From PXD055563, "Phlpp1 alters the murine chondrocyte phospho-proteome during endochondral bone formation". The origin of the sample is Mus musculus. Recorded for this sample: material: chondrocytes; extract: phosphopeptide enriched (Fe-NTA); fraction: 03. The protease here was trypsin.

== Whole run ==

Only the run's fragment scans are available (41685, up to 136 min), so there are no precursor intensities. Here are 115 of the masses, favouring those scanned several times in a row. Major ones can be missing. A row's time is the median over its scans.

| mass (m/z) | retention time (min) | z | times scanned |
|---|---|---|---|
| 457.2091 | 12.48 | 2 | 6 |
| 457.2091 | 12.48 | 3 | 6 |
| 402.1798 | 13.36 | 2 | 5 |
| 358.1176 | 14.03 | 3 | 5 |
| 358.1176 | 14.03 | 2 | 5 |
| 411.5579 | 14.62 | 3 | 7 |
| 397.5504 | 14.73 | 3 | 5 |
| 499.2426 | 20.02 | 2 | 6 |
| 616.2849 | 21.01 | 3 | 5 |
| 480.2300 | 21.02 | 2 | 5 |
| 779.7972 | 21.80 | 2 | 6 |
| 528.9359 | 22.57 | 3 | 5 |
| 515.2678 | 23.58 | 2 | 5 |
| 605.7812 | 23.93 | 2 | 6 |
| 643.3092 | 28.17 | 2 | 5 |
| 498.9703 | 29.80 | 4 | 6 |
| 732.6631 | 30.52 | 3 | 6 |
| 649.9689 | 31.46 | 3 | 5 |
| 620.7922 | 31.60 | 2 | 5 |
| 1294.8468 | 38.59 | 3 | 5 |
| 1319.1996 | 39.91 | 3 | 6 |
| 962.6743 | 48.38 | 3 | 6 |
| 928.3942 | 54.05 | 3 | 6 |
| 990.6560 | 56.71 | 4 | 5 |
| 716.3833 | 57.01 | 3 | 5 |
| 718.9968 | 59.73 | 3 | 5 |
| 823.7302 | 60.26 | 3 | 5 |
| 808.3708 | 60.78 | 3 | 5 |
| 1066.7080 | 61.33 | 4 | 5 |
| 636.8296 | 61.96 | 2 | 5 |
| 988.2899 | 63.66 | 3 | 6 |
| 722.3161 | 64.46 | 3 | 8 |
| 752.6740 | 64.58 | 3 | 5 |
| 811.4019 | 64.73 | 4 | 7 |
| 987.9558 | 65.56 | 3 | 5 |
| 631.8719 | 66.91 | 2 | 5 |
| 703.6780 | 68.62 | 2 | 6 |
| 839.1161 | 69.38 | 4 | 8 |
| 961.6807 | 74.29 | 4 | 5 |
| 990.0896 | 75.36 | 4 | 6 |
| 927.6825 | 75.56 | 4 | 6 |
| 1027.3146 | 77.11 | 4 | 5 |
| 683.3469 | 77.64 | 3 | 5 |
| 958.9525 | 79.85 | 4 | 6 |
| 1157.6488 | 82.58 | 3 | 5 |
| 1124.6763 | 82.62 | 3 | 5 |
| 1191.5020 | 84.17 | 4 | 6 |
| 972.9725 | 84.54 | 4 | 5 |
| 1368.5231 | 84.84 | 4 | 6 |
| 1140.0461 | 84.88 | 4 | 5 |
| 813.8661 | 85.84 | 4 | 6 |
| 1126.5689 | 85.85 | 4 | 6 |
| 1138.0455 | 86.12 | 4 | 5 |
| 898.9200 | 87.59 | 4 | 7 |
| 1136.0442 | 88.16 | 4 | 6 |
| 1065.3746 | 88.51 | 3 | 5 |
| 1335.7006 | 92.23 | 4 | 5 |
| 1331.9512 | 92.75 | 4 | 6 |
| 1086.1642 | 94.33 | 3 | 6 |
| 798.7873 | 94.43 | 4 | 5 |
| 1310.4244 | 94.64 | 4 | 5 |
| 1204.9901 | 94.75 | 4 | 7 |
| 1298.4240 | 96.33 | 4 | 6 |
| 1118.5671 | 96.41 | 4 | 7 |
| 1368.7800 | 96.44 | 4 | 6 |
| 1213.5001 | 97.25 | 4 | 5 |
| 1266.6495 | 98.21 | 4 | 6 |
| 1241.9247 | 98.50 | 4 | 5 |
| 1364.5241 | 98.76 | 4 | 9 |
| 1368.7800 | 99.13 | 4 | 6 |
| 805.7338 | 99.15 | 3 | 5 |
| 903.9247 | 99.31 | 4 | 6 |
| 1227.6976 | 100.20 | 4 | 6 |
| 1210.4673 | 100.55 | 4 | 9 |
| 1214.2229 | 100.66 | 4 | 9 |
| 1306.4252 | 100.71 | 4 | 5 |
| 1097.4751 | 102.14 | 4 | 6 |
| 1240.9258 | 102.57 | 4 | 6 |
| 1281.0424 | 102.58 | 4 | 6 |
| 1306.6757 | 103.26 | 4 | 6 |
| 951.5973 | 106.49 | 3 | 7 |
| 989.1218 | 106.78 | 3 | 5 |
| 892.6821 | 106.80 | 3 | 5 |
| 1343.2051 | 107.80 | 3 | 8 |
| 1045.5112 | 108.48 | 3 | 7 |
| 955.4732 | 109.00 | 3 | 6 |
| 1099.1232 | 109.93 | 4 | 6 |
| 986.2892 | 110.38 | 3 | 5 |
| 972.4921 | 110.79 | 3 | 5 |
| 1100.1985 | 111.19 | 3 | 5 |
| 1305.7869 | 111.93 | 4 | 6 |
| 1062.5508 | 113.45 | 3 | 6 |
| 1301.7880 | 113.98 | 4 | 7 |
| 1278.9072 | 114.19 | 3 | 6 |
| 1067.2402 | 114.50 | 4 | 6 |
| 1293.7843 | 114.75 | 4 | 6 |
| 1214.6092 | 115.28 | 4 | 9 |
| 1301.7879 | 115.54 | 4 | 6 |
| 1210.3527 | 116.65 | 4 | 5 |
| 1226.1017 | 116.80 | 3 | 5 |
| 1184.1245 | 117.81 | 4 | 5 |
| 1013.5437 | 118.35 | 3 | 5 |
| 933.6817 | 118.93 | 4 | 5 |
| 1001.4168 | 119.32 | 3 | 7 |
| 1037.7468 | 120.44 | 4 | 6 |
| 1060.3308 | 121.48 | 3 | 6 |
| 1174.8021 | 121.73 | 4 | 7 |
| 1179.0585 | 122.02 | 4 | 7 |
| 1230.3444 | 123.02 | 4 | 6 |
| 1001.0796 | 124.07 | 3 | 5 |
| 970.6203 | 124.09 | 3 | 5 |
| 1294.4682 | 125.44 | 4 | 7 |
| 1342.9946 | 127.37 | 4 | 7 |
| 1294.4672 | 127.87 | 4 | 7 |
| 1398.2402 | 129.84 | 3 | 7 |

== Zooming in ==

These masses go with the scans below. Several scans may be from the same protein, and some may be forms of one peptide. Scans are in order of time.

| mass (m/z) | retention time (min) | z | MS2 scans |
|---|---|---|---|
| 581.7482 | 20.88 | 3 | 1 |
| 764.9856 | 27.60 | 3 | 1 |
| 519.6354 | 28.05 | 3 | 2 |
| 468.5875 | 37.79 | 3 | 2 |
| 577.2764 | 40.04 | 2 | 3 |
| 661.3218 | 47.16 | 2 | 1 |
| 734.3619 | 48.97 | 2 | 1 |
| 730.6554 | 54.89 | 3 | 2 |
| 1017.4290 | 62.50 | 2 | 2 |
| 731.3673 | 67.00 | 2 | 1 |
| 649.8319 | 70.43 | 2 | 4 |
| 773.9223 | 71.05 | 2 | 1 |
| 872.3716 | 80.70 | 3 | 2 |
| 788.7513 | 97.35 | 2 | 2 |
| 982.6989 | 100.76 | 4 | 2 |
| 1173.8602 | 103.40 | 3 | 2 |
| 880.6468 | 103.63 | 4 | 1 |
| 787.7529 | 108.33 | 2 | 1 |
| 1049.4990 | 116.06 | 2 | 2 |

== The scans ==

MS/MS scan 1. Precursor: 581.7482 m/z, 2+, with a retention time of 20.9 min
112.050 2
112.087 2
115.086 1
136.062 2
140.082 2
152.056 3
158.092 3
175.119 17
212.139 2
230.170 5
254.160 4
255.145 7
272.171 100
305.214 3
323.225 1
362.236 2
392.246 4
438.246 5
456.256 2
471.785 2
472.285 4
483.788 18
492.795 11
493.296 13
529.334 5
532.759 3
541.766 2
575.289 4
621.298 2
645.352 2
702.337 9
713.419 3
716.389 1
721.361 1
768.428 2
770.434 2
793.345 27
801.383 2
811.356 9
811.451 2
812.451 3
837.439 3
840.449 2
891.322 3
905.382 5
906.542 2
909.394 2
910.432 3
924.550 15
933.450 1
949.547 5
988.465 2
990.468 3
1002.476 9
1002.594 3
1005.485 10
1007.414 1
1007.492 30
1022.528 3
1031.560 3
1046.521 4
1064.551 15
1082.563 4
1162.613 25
Suggested sequence: [+304.2071]-SC[+57.0215]S[+79.9663]GDPR (confidence 95%)
From: Protein mono-ADP-ribosyltransferase PARP8 (Parp8, Q3UD82)
Annotation: R-NH3 immonium = 112.087, y1-NH3 = 158.092, y1 = 175.119, y2-H2O = 254.160, y2-NH3 = 255.145, y2 = 272.171, cleaved tag = 305.214, b1 = 392.246, p-H3PO4²⁺ = 532.759, b3-H3PO4 = 621.298, b5-H3PO4 = 793.345, b5 = 891.322

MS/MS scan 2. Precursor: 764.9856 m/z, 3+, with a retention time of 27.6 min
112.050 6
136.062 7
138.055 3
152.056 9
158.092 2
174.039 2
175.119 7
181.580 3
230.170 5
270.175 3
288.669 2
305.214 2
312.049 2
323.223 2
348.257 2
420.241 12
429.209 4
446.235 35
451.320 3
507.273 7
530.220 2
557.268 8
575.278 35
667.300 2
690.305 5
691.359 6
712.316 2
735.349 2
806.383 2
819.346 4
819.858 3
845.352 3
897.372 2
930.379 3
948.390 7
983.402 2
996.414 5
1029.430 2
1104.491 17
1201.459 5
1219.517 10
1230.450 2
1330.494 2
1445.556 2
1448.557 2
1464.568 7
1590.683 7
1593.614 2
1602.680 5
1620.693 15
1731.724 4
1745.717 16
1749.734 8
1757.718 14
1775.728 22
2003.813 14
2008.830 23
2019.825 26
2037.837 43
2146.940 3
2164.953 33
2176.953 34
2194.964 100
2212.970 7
Suggested sequence: [+304.2071]-DSPSSS[+79.9663]EDREEDEPSSR (confidence 50%) / [+304.2071]-DSPSS[+79.9663]SEDREEDEPSSR (confidence 45%)
From: Torsin-1A-interacting protein 1 (Tor1aip1, Q921T2)
Annotation for the first candidate: y1-NH3 = 158.092, y1 = 175.119, cleaved tag = 305.214, b1 = 420.241, y4-NH3 = 429.209, y4 = 446.235, b2 = 507.273, internal-EDRE = 530.220, y5-H2O = 557.268, y5 = 575.278, y6 = 690.305, b4 = 691.359, y7 = 819.346, y8-H2O = 930.379, y8 = 948.390, y9 = 1104.491, y10 = 1219.517, b12-H3PO4 = 1620.693, b13-H3PO4 = 1749.734, y16-H3PO4 = 1775.728

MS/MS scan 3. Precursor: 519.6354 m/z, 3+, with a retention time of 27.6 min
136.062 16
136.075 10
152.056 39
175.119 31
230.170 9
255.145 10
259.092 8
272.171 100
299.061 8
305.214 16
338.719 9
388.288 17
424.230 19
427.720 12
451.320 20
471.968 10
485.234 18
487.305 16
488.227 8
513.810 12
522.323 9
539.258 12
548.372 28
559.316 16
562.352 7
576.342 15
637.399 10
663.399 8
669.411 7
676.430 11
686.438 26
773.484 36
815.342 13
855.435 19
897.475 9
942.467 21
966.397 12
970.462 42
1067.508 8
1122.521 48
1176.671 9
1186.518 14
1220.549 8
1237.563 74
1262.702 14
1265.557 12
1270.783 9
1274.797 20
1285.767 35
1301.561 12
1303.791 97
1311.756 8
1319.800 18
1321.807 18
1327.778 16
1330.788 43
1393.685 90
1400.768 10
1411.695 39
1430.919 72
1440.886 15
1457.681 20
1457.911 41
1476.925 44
Suggested sequence: [+304.2071]-RRS[+79.9663]PPQK[+304.2071] (confidence 90%)
From: Gamma-taxilin (Txlng, Q8BHN1)
Annotation: cleaved tag = 305.214, y3²⁺ = 338.719, y1 = 451.320, y2-NH3 = 562.352, y3 = 676.430, b3-H3PO4 = 686.438, y4 = 773.484

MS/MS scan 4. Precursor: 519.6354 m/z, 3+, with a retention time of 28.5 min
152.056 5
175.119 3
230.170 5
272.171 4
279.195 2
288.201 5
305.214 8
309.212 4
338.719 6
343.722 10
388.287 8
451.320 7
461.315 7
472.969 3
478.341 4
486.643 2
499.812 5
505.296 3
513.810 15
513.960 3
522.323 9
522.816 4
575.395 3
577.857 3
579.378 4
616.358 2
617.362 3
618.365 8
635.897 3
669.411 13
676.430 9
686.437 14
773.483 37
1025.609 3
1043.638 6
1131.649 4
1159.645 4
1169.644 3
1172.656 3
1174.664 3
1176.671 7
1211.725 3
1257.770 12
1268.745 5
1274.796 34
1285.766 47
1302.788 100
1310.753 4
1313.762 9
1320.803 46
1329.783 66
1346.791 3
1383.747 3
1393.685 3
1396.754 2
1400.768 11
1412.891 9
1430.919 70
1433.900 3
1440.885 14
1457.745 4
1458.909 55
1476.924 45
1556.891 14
The same precursor as scan 3. Shared peaks include that scan's y1, y3, y3²⁺ and y4.
Suggested sequence: [+304.2071]-RRS[+79.9663]PPQK[+304.2071] (confidence 90%)
From: Gamma-taxilin (Txlng, Q8BHN1)
Annotation: cleaved tag = 305.214, b2²⁺ = 309.212, y3²⁺ = 338.719, b3-H3PO4²⁺ = 343.722, y1 = 451.320, b1 = 461.315, y6-H3PO4²⁺ = 499.812, p-NH3³⁺ = 513.960, y2 = 579.378, y3 = 676.430, b3-H3PO4 = 686.437, y4 = 773.483, p = 1556.891

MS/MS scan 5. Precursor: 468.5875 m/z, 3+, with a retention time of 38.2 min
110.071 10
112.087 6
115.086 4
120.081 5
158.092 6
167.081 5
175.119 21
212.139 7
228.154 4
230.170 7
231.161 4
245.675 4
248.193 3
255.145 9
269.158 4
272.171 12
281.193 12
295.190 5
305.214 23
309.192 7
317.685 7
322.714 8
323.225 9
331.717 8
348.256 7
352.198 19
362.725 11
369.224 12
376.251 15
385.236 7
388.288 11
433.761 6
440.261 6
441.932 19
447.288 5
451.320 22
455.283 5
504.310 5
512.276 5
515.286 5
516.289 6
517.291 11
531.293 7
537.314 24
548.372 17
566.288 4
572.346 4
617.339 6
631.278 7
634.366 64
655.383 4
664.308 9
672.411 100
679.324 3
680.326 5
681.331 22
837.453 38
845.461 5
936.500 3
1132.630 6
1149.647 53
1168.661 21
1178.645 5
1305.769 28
Suggested sequence: [+304.2071]-RGAT[+79.9663]PPAPPR (confidence 99%)
From: Sterile alpha motif domain-containing protein 1 (Samd1, D3YXK1)
Annotation: R-NH3 immonium = 112.087, y1-NH3 = 158.092, y1 = 175.119, b1²⁺ = 231.161, y2-NH3 = 255.145, y5²⁺ = 269.158, y2 = 272.171, b3²⁺ = 295.190, cleaved tag = 305.214, y6²⁺ = 317.685, y3-NH3 = 352.198, y3 = 369.224, b5-H3PO4²⁺ = 385.236, b6-H3PO4²⁺ = 433.761, y4 = 440.261, y5 = 537.314, b3-NH3 = 572.346, y6-NH3 = 617.339, y6 = 634.366, b4-H3PO4 = 672.411, y9-H3PO4 = 845.461

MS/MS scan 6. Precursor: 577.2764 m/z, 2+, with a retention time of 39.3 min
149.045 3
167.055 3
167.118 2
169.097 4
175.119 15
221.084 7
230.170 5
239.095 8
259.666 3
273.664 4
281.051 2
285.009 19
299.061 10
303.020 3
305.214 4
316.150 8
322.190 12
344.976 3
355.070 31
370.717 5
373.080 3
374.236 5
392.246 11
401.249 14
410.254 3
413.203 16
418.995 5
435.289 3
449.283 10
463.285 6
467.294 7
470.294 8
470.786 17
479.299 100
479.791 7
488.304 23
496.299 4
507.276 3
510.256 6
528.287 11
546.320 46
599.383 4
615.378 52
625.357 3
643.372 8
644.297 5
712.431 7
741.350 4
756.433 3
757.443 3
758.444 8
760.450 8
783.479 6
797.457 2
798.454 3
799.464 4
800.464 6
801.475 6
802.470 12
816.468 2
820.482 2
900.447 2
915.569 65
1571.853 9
Suggested sequence: [+304.2071]-SAT[+79.9663]PPPAE (confidence 99%)
From: Ras GTPase-activating protein-binding protein 2 (G3bp2, P97379)
Annotation: cleaved tag = 305.214, y3 = 316.150, b1 = 392.246, y4 = 413.203, a2 = 435.289, b2 = 463.285, y5 = 510.256, p-H3PO4²⁺ = 528.287, b3-H3PO4 = 546.320, b4-H3PO4 = 643.372, b3 = 644.297, b4 = 741.350

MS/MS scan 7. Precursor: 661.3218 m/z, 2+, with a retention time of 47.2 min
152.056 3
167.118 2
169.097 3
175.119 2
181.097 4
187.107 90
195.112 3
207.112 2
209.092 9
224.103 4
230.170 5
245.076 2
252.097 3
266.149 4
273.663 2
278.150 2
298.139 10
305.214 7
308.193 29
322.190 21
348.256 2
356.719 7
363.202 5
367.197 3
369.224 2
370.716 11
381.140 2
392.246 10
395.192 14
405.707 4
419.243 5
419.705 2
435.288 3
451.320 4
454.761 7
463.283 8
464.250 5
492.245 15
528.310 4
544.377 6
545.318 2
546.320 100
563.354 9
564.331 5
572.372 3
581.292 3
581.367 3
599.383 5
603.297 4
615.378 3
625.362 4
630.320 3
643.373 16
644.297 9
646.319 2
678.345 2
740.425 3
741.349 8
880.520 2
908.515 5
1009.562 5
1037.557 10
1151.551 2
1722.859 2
Compared with scan 6, the neutral mass is about 168.09 Da heavier. Shared peaks include scan 6's b1, b2, b3 and b4. Moved by the same mass: that scan's y4 to 581.292 (y6 here), y5 to 678.345 (y7 here).
Suggested sequence: [+304.2071]-SAT[+79.9663]PPPAEPA (confidence 99%)
From: Ras GTPase-activating protein-binding protein 2 (G3bp2, P97379)
Annotation: internal-PP-CO = 167.118, y2-H2O = 169.097, y2 = 187.107, internal-PP = 195.112, internal-PPA = 266.149, y3-H2O = 298.139, cleaved tag = 305.214, internal-PPPA = 363.202, b1 = 392.246, internal-PPAE = 395.192, a2 = 435.288, b2 = 463.283, internal-PPPAE = 492.245, b3-H3PO4 = 546.320, y6 = 581.292, b4-H3PO4 = 643.373, b3 = 644.297, y7 = 678.345, b5-H3PO4 = 740.425, b4 = 741.349, b7-H3PO4 = 908.515, b8-H3PO4 = 1037.557

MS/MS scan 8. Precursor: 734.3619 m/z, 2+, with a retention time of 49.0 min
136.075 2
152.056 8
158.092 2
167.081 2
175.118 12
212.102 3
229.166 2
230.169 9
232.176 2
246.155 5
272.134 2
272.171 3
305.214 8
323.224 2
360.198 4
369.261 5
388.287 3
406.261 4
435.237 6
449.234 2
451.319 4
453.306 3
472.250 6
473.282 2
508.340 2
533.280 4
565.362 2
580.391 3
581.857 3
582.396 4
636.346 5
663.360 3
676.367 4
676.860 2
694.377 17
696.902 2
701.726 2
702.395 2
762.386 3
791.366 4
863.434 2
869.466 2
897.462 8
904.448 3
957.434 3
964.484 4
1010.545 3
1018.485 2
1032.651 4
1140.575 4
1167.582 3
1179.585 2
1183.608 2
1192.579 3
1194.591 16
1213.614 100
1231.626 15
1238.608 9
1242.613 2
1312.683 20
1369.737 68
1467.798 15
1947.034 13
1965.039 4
Suggested sequence: [+304.2071]-TTTGS[+79.9663]YIANR (confidence 75%) / [+304.2071]-TTT[+79.9663]GSYIANR (confidence 10%)
From: Proteasome subunit beta type-6 (Psmb6, Q60692)
Annotation for the first candidate: Y immonium = 136.075, y1-NH3 = 158.092, y1 = 175.118, y2-NH3 = 272.134, cleaved tag = 305.214, y3 = 360.198, b1 = 406.261, y4 = 473.282, y5 = 636.346, y7-H3PO4 = 762.386, y8-H3PO4 = 863.434, b6-H3PO4 = 897.462, y9-H3PO4 = 964.484, b7-H3PO4 = 1010.545

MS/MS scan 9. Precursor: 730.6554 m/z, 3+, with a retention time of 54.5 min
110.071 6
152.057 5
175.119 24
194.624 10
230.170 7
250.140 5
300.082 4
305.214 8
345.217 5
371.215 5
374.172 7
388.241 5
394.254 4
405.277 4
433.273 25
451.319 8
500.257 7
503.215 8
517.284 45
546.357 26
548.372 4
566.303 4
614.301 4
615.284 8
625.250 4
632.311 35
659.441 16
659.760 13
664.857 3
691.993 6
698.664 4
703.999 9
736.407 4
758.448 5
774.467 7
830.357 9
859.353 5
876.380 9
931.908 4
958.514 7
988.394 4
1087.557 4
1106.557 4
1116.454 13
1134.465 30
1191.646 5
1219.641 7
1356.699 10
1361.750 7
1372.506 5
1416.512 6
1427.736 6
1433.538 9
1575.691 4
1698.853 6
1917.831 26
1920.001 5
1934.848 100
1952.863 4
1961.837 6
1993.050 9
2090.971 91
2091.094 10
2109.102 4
Suggested sequence: [+304.2071]-QLLDS[+79.9663]DEEEDDEGRR (confidence 99%)
From: Protein timeless homolog (Timeless, Q9R1X4)
Annotation: y1 = 175.119, y3²⁺ = 194.624, y4-H2O²⁺ = 250.140, cleaved tag = 305.214, y3-NH3 = 371.215, y6²⁺ = 374.172, y3 = 388.241, a1 = 405.277, b1 = 433.273, y4-NH3 = 500.257, y8²⁺ = 503.215, y4 = 517.284, b2 = 546.357, y5-H2O = 614.301, y5-NH3 = 615.284, y10²⁺ = 625.250, y5 = 632.311, b3 = 659.441, y11-H3PO4²⁺ = 659.760, b4 = 774.467, y14-H3PO4²⁺ = 830.357, y7-NH3 = 859.353, y7 = 876.380, b6-H3PO4 = 958.514, y8-NH3 = 988.394, b7-H3PO4 = 1087.557, y9-H2O = 1116.454, y9 = 1134.465, y12-H3PO4 = 1433.538, b11-H3PO4 = 1575.691

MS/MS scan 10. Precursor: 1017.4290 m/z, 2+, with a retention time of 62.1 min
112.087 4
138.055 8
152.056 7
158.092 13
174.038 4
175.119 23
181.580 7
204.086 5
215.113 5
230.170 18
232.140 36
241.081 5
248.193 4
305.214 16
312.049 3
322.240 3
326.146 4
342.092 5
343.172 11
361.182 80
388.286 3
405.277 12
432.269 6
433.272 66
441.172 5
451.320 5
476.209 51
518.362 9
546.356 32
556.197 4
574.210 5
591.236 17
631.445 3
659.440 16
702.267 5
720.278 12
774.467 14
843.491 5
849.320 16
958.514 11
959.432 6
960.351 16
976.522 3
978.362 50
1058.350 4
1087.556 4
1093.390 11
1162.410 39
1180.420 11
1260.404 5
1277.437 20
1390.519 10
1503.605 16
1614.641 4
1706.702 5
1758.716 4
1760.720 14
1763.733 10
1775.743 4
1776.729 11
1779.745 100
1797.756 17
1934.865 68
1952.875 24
Relative to scan 9, the neutral mass is about 156.10 Da lighter. Shared peaks include scan 9's b1, b2, b3, b4 and y1. Shifted by that mass: that scan's y3 to 232.140 (y2 here), y4 to 361.182 (y3 here), y5 to 476.209 (y4 here), y7 to 720.278 (y6 here), y9 to 978.362 (y8 here).
Suggested sequence: [+304.2071]-QLLDS[+79.9663]DEEEDDEGR (confidence 99%)
From: Protein timeless homolog (Timeless, Q9R1X4)
Annotation: R-NH3 immonium = 112.087, y1-NH3 = 158.092, y1 = 175.119, y2-NH3 = 215.113, y2 = 232.140, cleaved tag = 305.214, y3-H2O = 343.172, y3 = 361.182, a1 = 405.277, b1 = 433.272, y4 = 476.209, a2 = 518.362, b2 = 546.356, y5-NH3 = 574.210, y5 = 591.236, a3 = 631.445, b3 = 659.440, y6-H2O = 702.267, y6 = 720.278, b4 = 774.467, b5-H3PO4 = 843.491, y7 = 849.320, b6-H3PO4 = 958.514, y8-H2O = 960.351, y8 = 978.362, b7-H3PO4 = 1087.556, y9 = 1093.390, y10-H3PO4 = 1162.410, y11-H3PO4 = 1277.437, y12-H3PO4 = 1390.519, y13-H3PO4 = 1503.605

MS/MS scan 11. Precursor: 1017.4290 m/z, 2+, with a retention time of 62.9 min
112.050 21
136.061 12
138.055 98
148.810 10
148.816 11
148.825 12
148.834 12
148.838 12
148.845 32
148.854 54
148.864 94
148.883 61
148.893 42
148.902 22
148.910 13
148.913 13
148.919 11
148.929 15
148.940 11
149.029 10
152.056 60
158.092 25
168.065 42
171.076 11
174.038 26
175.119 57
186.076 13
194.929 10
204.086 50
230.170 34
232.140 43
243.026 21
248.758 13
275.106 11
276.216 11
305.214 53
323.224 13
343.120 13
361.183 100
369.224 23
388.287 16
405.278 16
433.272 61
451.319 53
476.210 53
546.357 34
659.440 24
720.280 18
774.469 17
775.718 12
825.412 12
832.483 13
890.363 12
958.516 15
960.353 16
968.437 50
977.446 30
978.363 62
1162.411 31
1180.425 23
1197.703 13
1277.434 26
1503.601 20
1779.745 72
Same precursor as scan 10. The peaks in common include scan 10's b3, b4, y1, y2, y3, y4, y6 and y8.
Suggested sequence: [+304.2071]-QLLDS[+79.9663]DEEEDDEGR (confidence 99%)
From: Protein timeless homolog (Timeless, Q9R1X4)
Annotation: y1-NH3 = 158.092, y1 = 175.119, y2 = 232.140, cleaved tag = 305.214, y3 = 361.183, a1 = 405.278, b1 = 433.272, y4 = 476.210, b2 = 546.357, b3 = 659.440, y6 = 720.280, b4 = 774.469, b6-H3PO4 = 958.516, y8-H2O = 960.353, p-H3PO4²⁺ = 968.437, y8 = 978.363, y10-H3PO4 = 1162.411, y11-H3PO4 = 1277.434, y13-H3PO4 = 1503.601

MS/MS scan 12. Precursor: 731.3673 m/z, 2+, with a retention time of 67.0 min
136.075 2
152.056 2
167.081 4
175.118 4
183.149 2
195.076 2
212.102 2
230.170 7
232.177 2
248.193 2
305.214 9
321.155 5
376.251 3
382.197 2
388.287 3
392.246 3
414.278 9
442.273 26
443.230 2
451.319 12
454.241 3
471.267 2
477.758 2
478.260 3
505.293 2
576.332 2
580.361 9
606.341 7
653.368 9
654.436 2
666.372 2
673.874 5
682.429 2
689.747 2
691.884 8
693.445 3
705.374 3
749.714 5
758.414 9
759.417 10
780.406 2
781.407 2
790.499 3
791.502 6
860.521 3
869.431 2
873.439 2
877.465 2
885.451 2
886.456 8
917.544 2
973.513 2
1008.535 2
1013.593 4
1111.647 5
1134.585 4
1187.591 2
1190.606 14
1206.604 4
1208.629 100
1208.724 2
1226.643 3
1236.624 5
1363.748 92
Suggested sequence: [+304.2071]-SVDSSLGGLS[+79.9663]R (confidence 85%)
From: Integrin beta-1-binding protein 1 (Itgb1bp1, O35671)
Annotation: y1 = 175.118, cleaved tag = 305.214, b1 = 392.246, y5-H3PO4 = 471.267, b3 = 606.341, y8-H3PO4 = 758.414, b5 = 780.406, y9-H3PO4 = 873.439

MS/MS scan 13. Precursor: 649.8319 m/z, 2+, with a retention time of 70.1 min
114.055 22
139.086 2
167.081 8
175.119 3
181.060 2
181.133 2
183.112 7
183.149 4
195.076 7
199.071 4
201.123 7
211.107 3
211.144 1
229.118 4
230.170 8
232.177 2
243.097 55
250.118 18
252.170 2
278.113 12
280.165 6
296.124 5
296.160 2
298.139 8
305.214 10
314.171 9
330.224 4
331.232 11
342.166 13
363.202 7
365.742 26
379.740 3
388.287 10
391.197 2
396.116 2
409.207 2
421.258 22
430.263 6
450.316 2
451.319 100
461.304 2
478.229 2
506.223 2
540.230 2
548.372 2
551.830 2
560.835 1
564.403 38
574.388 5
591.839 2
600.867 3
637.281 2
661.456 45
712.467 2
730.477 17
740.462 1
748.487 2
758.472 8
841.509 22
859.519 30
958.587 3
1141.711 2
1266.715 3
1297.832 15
Suggested sequence: [+42.0106]-AEVES[+79.9663]PLK[+304.2071] (confidence 99%)
From: Conserved oligomeric Golgi complex subunit 4 (Cog4, Q8R1U1)
Annotation: b1 = 114.055, internal-PL-CO = 183.149, internal-EV-CO = 201.123, internal-EV-H2O = 211.107, internal-PL = 211.144, internal-EV = 229.118, b2 = 243.097, cleaved tag = 305.214, a3 = 314.171, b3 = 342.166, y4-H3PO4²⁺ = 365.742, internal-VES[+79.9663] = 396.116, y5-H3PO4²⁺ = 430.263, y1 = 451.319, b5-H3PO4 = 540.230, y2 = 564.403, b6-H3PO4 = 637.281, y3 = 661.456, y4-H3PO4 = 730.477, y5-H3PO4 = 859.519, y6-H3PO4 = 958.587

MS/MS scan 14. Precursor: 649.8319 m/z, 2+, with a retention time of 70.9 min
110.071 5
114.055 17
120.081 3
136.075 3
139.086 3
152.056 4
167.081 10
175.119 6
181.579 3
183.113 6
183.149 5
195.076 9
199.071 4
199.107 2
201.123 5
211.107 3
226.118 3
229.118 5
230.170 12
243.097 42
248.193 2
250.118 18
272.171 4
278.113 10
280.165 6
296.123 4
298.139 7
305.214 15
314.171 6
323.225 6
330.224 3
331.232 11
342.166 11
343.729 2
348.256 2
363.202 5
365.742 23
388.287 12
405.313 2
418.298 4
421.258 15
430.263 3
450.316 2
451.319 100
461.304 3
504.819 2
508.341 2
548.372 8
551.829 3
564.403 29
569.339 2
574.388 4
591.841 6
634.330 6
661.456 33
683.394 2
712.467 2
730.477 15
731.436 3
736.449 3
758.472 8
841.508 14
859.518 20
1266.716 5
Same precursor as scan 13. The peaks in common include that scan's b1, b2, b3, y1, y2 and y3.
Suggested sequence: [+42.0106]-AEVES[+79.9663]PLK[+304.2071] (confidence 99%)
From: Conserved oligomeric Golgi complex subunit 4 (Cog4, Q8R1U1)
Annotation: b1 = 114.055, internal-EV-CO = 201.123, internal-EV-H2O = 211.107, internal-EV = 229.118, b2 = 243.097, cleaved tag = 305.214, a3 = 314.171, b3 = 342.166, y4-H3PO4²⁺ = 365.742, y5-H3PO4²⁺ = 430.263, y1 = 451.319, y2 = 564.403, y3 = 661.456, y4-H3PO4 = 730.477, y5-H3PO4 = 859.518

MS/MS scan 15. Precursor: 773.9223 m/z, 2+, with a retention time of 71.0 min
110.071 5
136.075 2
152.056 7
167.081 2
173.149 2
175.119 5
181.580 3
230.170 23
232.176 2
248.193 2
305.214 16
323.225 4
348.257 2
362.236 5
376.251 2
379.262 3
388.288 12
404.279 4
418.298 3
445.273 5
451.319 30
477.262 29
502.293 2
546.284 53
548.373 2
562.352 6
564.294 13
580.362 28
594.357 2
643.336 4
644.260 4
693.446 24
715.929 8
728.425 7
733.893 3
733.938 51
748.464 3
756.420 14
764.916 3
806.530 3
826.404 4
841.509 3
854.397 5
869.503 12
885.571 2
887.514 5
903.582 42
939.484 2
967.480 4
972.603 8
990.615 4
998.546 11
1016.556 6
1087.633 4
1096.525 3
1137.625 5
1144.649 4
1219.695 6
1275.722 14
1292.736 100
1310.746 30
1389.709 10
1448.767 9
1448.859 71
Suggested sequence: [+304.2071]-GDS[+79.9663]PIIEK[+304.2071] (confidence 99%)
From: PHD finger protein 11 (Phf11, A6H5X4)
Annotation: cleaved tag = 305.214, b1 = 362.236, y1 = 451.319, b2 = 477.262, b3-H3PO4 = 546.284, y2-H2O = 562.352, y2 = 580.362, b4-H3PO4 = 643.336, b3 = 644.260, y3 = 693.446, b5-H3PO4 = 756.420, p-H2O²⁺ = 764.916, y4 = 806.530, a5 = 826.404, b5 = 854.397, b6-H3PO4 = 869.503, y5-H2O = 885.571, y5 = 903.582, a6 = 939.484, b6 = 967.480, y6-H3PO4 = 972.603, b7-H3PO4 = 998.546, y7-H3PO4 = 1087.633, b7 = 1096.525

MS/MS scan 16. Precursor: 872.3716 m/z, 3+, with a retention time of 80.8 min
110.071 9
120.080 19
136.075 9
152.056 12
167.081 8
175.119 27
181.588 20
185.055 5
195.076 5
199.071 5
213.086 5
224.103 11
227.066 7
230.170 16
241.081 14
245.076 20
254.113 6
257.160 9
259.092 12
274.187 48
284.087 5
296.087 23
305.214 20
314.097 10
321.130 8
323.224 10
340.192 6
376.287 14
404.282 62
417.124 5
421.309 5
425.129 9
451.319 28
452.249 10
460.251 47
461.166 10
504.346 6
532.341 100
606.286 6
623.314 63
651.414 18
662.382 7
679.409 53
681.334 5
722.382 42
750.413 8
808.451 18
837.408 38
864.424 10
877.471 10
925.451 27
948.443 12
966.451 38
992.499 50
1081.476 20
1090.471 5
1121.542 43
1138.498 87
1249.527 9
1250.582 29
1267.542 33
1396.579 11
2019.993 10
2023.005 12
Suggested sequence: [+304.2071]-VQFES[+79.9663]DEEEGDEDVYGEVR (confidence 99%)
From: U5 small nuclear ribonucleoprotein 200 kDa helicase (Snrnp200, Q6P4T2)
Annotation: F immonium = 120.080, Y immonium = 136.075, y1 = 175.119, internal-DE-H2O = 227.066, internal-EE-H2O = 241.081, internal-DE = 245.076, y2-NH3 = 257.160, internal-EE = 259.092, y2 = 274.187, cleaved tag = 305.214, a1 = 376.287, b1 = 404.282, internal-GDED = 417.124, y4 = 460.251, a2 = 504.346, b2 = 532.341, y5-NH3 = 606.286, y5 = 623.314, a3 = 651.414, b3-NH3 = 662.382, b3 = 679.409, y6 = 722.382, b4 = 808.451, y7 = 837.408, b5-H3PO4 = 877.471, y8-H2O = 948.443, y8 = 966.451, b6-H3PO4 = 992.499, y9 = 1081.476, b6 = 1090.471, b7-H3PO4 = 1121.542, y10 = 1138.498, y11-H2O = 1249.527, b8-H3PO4 = 1250.582, y11 = 1267.542, y12 = 1396.579

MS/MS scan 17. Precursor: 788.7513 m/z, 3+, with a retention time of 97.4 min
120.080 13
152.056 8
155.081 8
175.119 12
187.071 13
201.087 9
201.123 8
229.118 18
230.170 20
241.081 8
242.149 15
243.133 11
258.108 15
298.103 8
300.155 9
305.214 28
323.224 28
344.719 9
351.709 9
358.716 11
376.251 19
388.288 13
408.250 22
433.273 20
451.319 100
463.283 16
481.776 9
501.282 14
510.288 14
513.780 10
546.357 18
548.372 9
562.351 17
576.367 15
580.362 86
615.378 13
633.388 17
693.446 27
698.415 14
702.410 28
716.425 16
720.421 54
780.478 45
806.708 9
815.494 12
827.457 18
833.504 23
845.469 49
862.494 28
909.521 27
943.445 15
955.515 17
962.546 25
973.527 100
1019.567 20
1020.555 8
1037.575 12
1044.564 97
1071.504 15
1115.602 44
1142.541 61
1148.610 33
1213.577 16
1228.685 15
Suggested sequence: [+304.2071]-QLST[+79.9663]EQAALQESLEK[+304.2071] with an M+1 precursor (confidence 70%) / [+304.2071]-QLS[+79.9663]TEQAALQESLEK[+304.2071] with an M+1 precursor (confidence 30%)
From: Microtubule-associated tumor suppressor 1 homolog (Mtus1, Q5HZI1)
Annotation for the first candidate: internal-LS = 201.123, internal-LQ = 242.149, internal-LE = 243.133, internal-EQ = 258.108, cleaved tag = 305.214, b1 = 433.273, y1 = 451.319, y6-H2O²⁺ = 510.288, b2 = 546.357, y2-H2O = 562.351, y2 = 580.362, b3-H2O = 615.378, b3 = 633.388, y3 = 693.446, b4-H3PO4 = 716.425, y4 = 780.478, b5-H3PO4 = 845.469, y5 = 909.521, b5 = 943.445, b6-H3PO4 = 973.527, y6-H2O = 1019.567, y6-NH3 = 1020.555, y6 = 1037.575, b7-H3PO4 = 1044.564, b6 = 1071.504, b8-H3PO4 = 1115.602, b7 = 1142.541, b8 = 1213.577, b9-H3PO4 = 1228.685

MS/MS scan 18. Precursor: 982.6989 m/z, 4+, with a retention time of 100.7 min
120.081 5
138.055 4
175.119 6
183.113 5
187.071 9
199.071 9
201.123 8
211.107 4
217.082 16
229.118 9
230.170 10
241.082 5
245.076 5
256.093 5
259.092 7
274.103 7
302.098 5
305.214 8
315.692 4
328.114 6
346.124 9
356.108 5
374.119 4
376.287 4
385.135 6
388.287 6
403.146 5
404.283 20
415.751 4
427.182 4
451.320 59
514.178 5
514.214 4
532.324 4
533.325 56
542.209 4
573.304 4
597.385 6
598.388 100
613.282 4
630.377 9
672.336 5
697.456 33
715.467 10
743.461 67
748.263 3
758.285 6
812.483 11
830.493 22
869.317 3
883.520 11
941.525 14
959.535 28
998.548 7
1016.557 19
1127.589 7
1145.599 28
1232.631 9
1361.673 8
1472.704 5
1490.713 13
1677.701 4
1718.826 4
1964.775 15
Suggested sequence: unidentified

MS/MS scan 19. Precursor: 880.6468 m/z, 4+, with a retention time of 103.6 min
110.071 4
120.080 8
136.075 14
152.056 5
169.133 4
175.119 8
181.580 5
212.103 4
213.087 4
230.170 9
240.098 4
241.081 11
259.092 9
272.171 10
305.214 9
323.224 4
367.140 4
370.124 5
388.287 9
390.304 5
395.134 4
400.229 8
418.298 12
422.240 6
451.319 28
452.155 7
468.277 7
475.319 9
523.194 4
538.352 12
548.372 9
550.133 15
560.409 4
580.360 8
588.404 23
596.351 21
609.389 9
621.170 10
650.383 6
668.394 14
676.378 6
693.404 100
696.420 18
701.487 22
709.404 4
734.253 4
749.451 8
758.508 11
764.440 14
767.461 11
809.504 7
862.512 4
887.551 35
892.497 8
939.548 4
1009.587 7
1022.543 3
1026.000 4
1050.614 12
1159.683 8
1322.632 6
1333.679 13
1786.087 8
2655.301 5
Suggested sequence: [+304.2071]-IGLLGEYGGDS[+79.9663]DYEEEEEEEQAPPVQPR (confidence 55%) / [+304.2071]-IGLLGEYGGDSDY[+79.9663]EEEEEEEQAPPVQPR (confidence 40%)
From: RNA binding motif protein 6 (Rbm6, S4R1W5)
Annotation for the first candidate: Y immonium = 136.075, y1 = 175.119, internal-EE-H2O = 241.081, internal-EE = 259.092, y2 = 272.171, cleaved tag = 305.214, a1 = 390.304, y3 = 400.229, b1 = 418.298, internal-PPVQ = 422.240, b2 = 475.319, a3 = 560.409, b3 = 588.404, y5 = 596.351, y6-NH3 = 676.378, y6 = 693.404, b4 = 701.487, b5 = 758.508, y7 = 764.440, b6 = 887.551, y8 = 892.497, b7 = 1050.614

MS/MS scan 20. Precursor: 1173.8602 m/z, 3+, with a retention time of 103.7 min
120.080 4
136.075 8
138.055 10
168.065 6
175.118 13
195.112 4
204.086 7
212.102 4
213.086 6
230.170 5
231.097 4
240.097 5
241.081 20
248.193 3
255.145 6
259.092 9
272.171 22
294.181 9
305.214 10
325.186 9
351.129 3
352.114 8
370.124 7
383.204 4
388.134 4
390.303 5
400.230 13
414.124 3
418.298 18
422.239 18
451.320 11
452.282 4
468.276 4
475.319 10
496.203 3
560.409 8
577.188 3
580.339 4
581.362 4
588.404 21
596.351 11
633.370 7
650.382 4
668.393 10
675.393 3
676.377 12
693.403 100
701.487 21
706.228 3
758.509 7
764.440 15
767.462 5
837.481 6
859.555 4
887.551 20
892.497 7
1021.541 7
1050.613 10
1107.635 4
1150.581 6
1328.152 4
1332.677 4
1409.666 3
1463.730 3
Suggested sequence: [+304.2071]-IGLLGEYGGDS[+79.9663]DYEEEEEEEQAPPVQPR (confidence 85%) / [+304.2071]-IGLLGEYGGDSDY[+79.9663]EEEEEEEQAPPVQPR (confidence 15%)
From: RNA binding motif protein 6 (Rbm6, S4R1W5)
Annotation for the first candidate: Y immonium = 136.075, y1 = 175.118, internal-PP = 195.112, internal-EE-CO = 231.097, internal-EE-H2O = 241.081, y2-NH3 = 255.145, internal-EE = 259.092, y2 = 272.171, internal-PPV = 294.181, cleaved tag = 305.214, internal-PVQ = 325.186, internal-EEE-H2O = 370.124, y3-NH3 = 383.204, internal-EEE = 388.134, a1 = 390.303, y3 = 400.230, b1 = 418.298, internal-PPVQ = 422.239, b2 = 475.319, a3 = 560.409, b3 = 588.404, y5 = 596.351, y6-NH3 = 676.377, y6 = 693.403, b4 = 701.487, b5 = 758.509, y7 = 764.440, a6 = 859.555, b6 = 887.551, y8 = 892.497, y9 = 1021.541, b7 = 1050.613, b8 = 1107.635, y10 = 1150.581, b12-H3PO4 = 1463.730

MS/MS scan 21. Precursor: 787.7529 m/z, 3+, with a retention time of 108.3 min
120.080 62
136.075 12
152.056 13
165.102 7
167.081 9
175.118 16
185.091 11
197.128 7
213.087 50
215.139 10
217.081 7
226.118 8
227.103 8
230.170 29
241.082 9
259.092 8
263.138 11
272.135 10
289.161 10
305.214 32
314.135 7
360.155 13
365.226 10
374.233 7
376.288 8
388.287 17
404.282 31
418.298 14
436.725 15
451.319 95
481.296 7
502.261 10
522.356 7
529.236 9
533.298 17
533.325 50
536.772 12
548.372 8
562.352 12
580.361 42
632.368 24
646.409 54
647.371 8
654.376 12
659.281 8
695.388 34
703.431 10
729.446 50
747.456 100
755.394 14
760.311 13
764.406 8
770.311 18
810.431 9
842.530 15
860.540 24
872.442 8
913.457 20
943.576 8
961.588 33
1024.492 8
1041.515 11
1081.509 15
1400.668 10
Suggested sequence: [+304.2071]-VELTITPDFQW[+31.9898]DEK[+304.2071] (confidence 90%)
From: U5 small nuclear ribonucleoprotein 200 kDa helicase (Snrnp200, Q6P4T2)
Annotation: F immonium = 120.080, internal-PD-CO = 185.091, internal-LT-H2O = 197.128, internal-PD = 213.087, internal-LT = 215.139, cleaved tag = 305.214, internal-TPD = 314.135, internal-PDF = 360.155, a1 = 376.288, b1 = 404.282, y1 = 451.319, b2 = 533.325, y2-H2O = 562.352, y2 = 580.361, b3 = 646.409, y3 = 695.388, b4-H2O = 729.446, b4 = 747.456, b5-H2O = 842.530, b5 = 860.540, y4 = 913.457, b6-H2O = 943.576, b6 = 961.588, y5-NH3 = 1024.492, y5 = 1041.515, y8 = 1400.668

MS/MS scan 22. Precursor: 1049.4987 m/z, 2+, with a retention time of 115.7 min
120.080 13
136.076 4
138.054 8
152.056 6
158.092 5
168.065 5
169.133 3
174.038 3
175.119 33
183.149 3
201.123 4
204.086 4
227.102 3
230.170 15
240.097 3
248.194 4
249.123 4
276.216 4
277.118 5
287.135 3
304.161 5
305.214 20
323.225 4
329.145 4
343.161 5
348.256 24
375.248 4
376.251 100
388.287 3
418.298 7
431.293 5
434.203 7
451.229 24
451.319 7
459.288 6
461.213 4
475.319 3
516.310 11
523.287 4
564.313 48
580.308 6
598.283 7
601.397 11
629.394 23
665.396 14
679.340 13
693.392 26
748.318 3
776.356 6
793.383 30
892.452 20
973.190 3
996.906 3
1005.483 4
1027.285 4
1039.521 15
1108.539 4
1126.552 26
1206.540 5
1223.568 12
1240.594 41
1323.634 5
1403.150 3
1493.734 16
Suggested sequence: [+304.2071]-AT[+79.9663]GIMNSFVNDIFER (confidence 99%)
From: a variant or close relative of H2B.U histone 2 (H2bu2, Q9D2U9)
Annotation: F immonium = 120.080, y1-NH3 = 158.092, y1 = 175.119, internal-FE-CO = 249.123, internal-FE = 277.118, y2-NH3 = 287.135, y2 = 304.161, cleaved tag = 305.214, internal-VND = 329.145, internal-NDI = 343.161, a1 = 348.256, b1 = 376.251, y3-NH3 = 434.203, y3 = 451.229, b2-H3PO4 = 459.288, b3-H3PO4 = 516.310, y4 = 564.313, b4-H3PO4 = 629.394, y5 = 679.340, y6-NH3 = 776.356, y6 = 793.383, y7 = 892.452, y8 = 1039.521, y9-H2O = 1108.539, y9 = 1126.552, y10-NH3 = 1223.568, y10 = 1240.594

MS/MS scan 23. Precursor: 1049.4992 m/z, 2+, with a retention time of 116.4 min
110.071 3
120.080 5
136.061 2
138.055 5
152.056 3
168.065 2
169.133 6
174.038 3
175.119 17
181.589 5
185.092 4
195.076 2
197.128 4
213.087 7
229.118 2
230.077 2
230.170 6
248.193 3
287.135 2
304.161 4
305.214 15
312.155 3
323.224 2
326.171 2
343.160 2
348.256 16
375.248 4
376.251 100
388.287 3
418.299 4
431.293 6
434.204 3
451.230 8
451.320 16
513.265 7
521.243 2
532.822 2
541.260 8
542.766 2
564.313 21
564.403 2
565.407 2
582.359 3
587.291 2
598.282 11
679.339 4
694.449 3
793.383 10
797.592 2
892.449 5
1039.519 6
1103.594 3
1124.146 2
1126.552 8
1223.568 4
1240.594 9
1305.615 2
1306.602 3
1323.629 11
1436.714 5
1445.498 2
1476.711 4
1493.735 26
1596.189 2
Same precursor as scan 22. The peaks in common include that scan's y3, y4, y5, y6, y7, y8, y9 and y10.
Suggested sequence: [+304.2071]-AT[+79.9663]GIMNSFVNDIFER (confidence 98%)
From: a variant or close relative of H2B.U histone 2 (H2bu2, Q9D2U9)
Annotation: F immonium = 120.080, y1 = 175.119, internal-DI = 229.118, internal-ND = 230.077, y2-NH3 = 287.135, y2 = 304.161, cleaved tag = 305.214, internal-NDI = 343.160, a1 = 348.256, b1 = 376.251, y3-NH3 = 434.204, y3 = 451.230, y4 = 564.313, y5 = 679.339, y6 = 793.383, y7 = 892.449, y8 = 1039.519, y9 = 1126.552, y10-NH3 = 1223.568, y10 = 1240.594, b9 = 1305.615, b11-H3PO4 = 1436.714

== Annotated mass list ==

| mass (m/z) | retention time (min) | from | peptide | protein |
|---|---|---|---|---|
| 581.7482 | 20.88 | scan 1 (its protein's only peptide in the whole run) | [+304.2071]-SC[+57.0215]S[+79.9663]GDPR | Parp8 (rests on one peptide) |
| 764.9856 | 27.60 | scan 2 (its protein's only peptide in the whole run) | [+304.2071]-DSPSSS[+79.9663]EDREEDEPSSR (site uncertain) | Tor1aip1 (rests on one peptide) |
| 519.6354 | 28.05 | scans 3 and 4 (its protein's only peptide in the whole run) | [+304.2071]-RRS[+79.9663]PPQK[+304.2071] | Txlng (rests on one peptide) |
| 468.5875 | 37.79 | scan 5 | [+304.2071]-RGAT[+79.9663]PPAPPR | Samd1 |
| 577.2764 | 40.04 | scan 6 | [+304.2071]-SAT[+79.9663]PPPAE | G3bp2 |
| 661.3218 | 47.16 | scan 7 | [+304.2071]-SAT[+79.9663]PPPAEPA | G3bp2 |
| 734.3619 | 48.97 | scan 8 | [+304.2071]-TTTGS[+79.9663]YIANR (site uncertain) | Psmb6 |
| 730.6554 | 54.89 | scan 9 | [+304.2071]-QLLDS[+79.9663]DEEEDDEGRR | Timeless |
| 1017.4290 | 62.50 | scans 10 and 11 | [+304.2071]-QLLDS[+79.9663]DEEEDDEGR | Timeless |
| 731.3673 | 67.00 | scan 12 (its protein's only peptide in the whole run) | [+304.2071]-SVDSSLGGLS[+79.9663]R | Itgb1bp1 (rests on one peptide) |
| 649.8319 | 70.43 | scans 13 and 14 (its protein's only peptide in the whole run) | [+42.0106]-AEVES[+79.9663]PLK[+304.2071] | Cog4 (rests on one peptide) |
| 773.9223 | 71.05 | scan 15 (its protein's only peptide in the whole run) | [+304.2071]-GDS[+79.9663]PIIEK[+304.2071] | Phf11 (rests on one peptide) |
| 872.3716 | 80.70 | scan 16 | [+304.2071]-VQFES[+79.9663]DEEEGDEDVYGEVR | Snrnp200 |
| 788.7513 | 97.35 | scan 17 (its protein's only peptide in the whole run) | [+304.2071]-QLST[+79.9663]EQAALQESLEK[+304.2071] with an M+1 precursor (site uncertain) | Mtus1 (rests on one peptide) |
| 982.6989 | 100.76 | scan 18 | unlabelled | - |
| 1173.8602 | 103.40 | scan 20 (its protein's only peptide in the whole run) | [+304.2071]-IGLLGEYGGDS[+79.9663]DYEEEEEEEQAPPVQPR (site uncertain) | Rbm6 (rests on one peptide) |
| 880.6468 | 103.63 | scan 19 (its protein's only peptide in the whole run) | [+304.2071]-IGLLGEYGGDS[+79.9663]DYEEEEEEEQAPPVQPR (site uncertain) | Rbm6 (rests on one peptide) |
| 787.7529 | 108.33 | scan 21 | [+304.2071]-VELTITPDFQW[+31.9898]DEK[+304.2071] | Snrnp200 |
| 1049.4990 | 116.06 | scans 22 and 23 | [+304.2071]-AT[+79.9663]GIMNSFVNDIFER | a variant or close relative of H2bu2 |

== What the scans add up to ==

- Scans 6 and 7: 2 peptides of Ras GTPase-activating protein-binding protein 2 (G3bp2, P97379). These scans cover residues 225-234 of its 482 residues.
- Scans 9, 10 and 11: 2 peptides of Protein timeless homolog (Timeless, Q9R1X4). These scans cover residues 1161-1175 of its 1197 residues.
- Scans 16 and 21: 2 peptides of U5 small nuclear ribonucleoprotein 200 kDa helicase (Snrnp200, Q6P4T2). These scans cover residues 203-221 and 1200-1213 of its 2136 residues.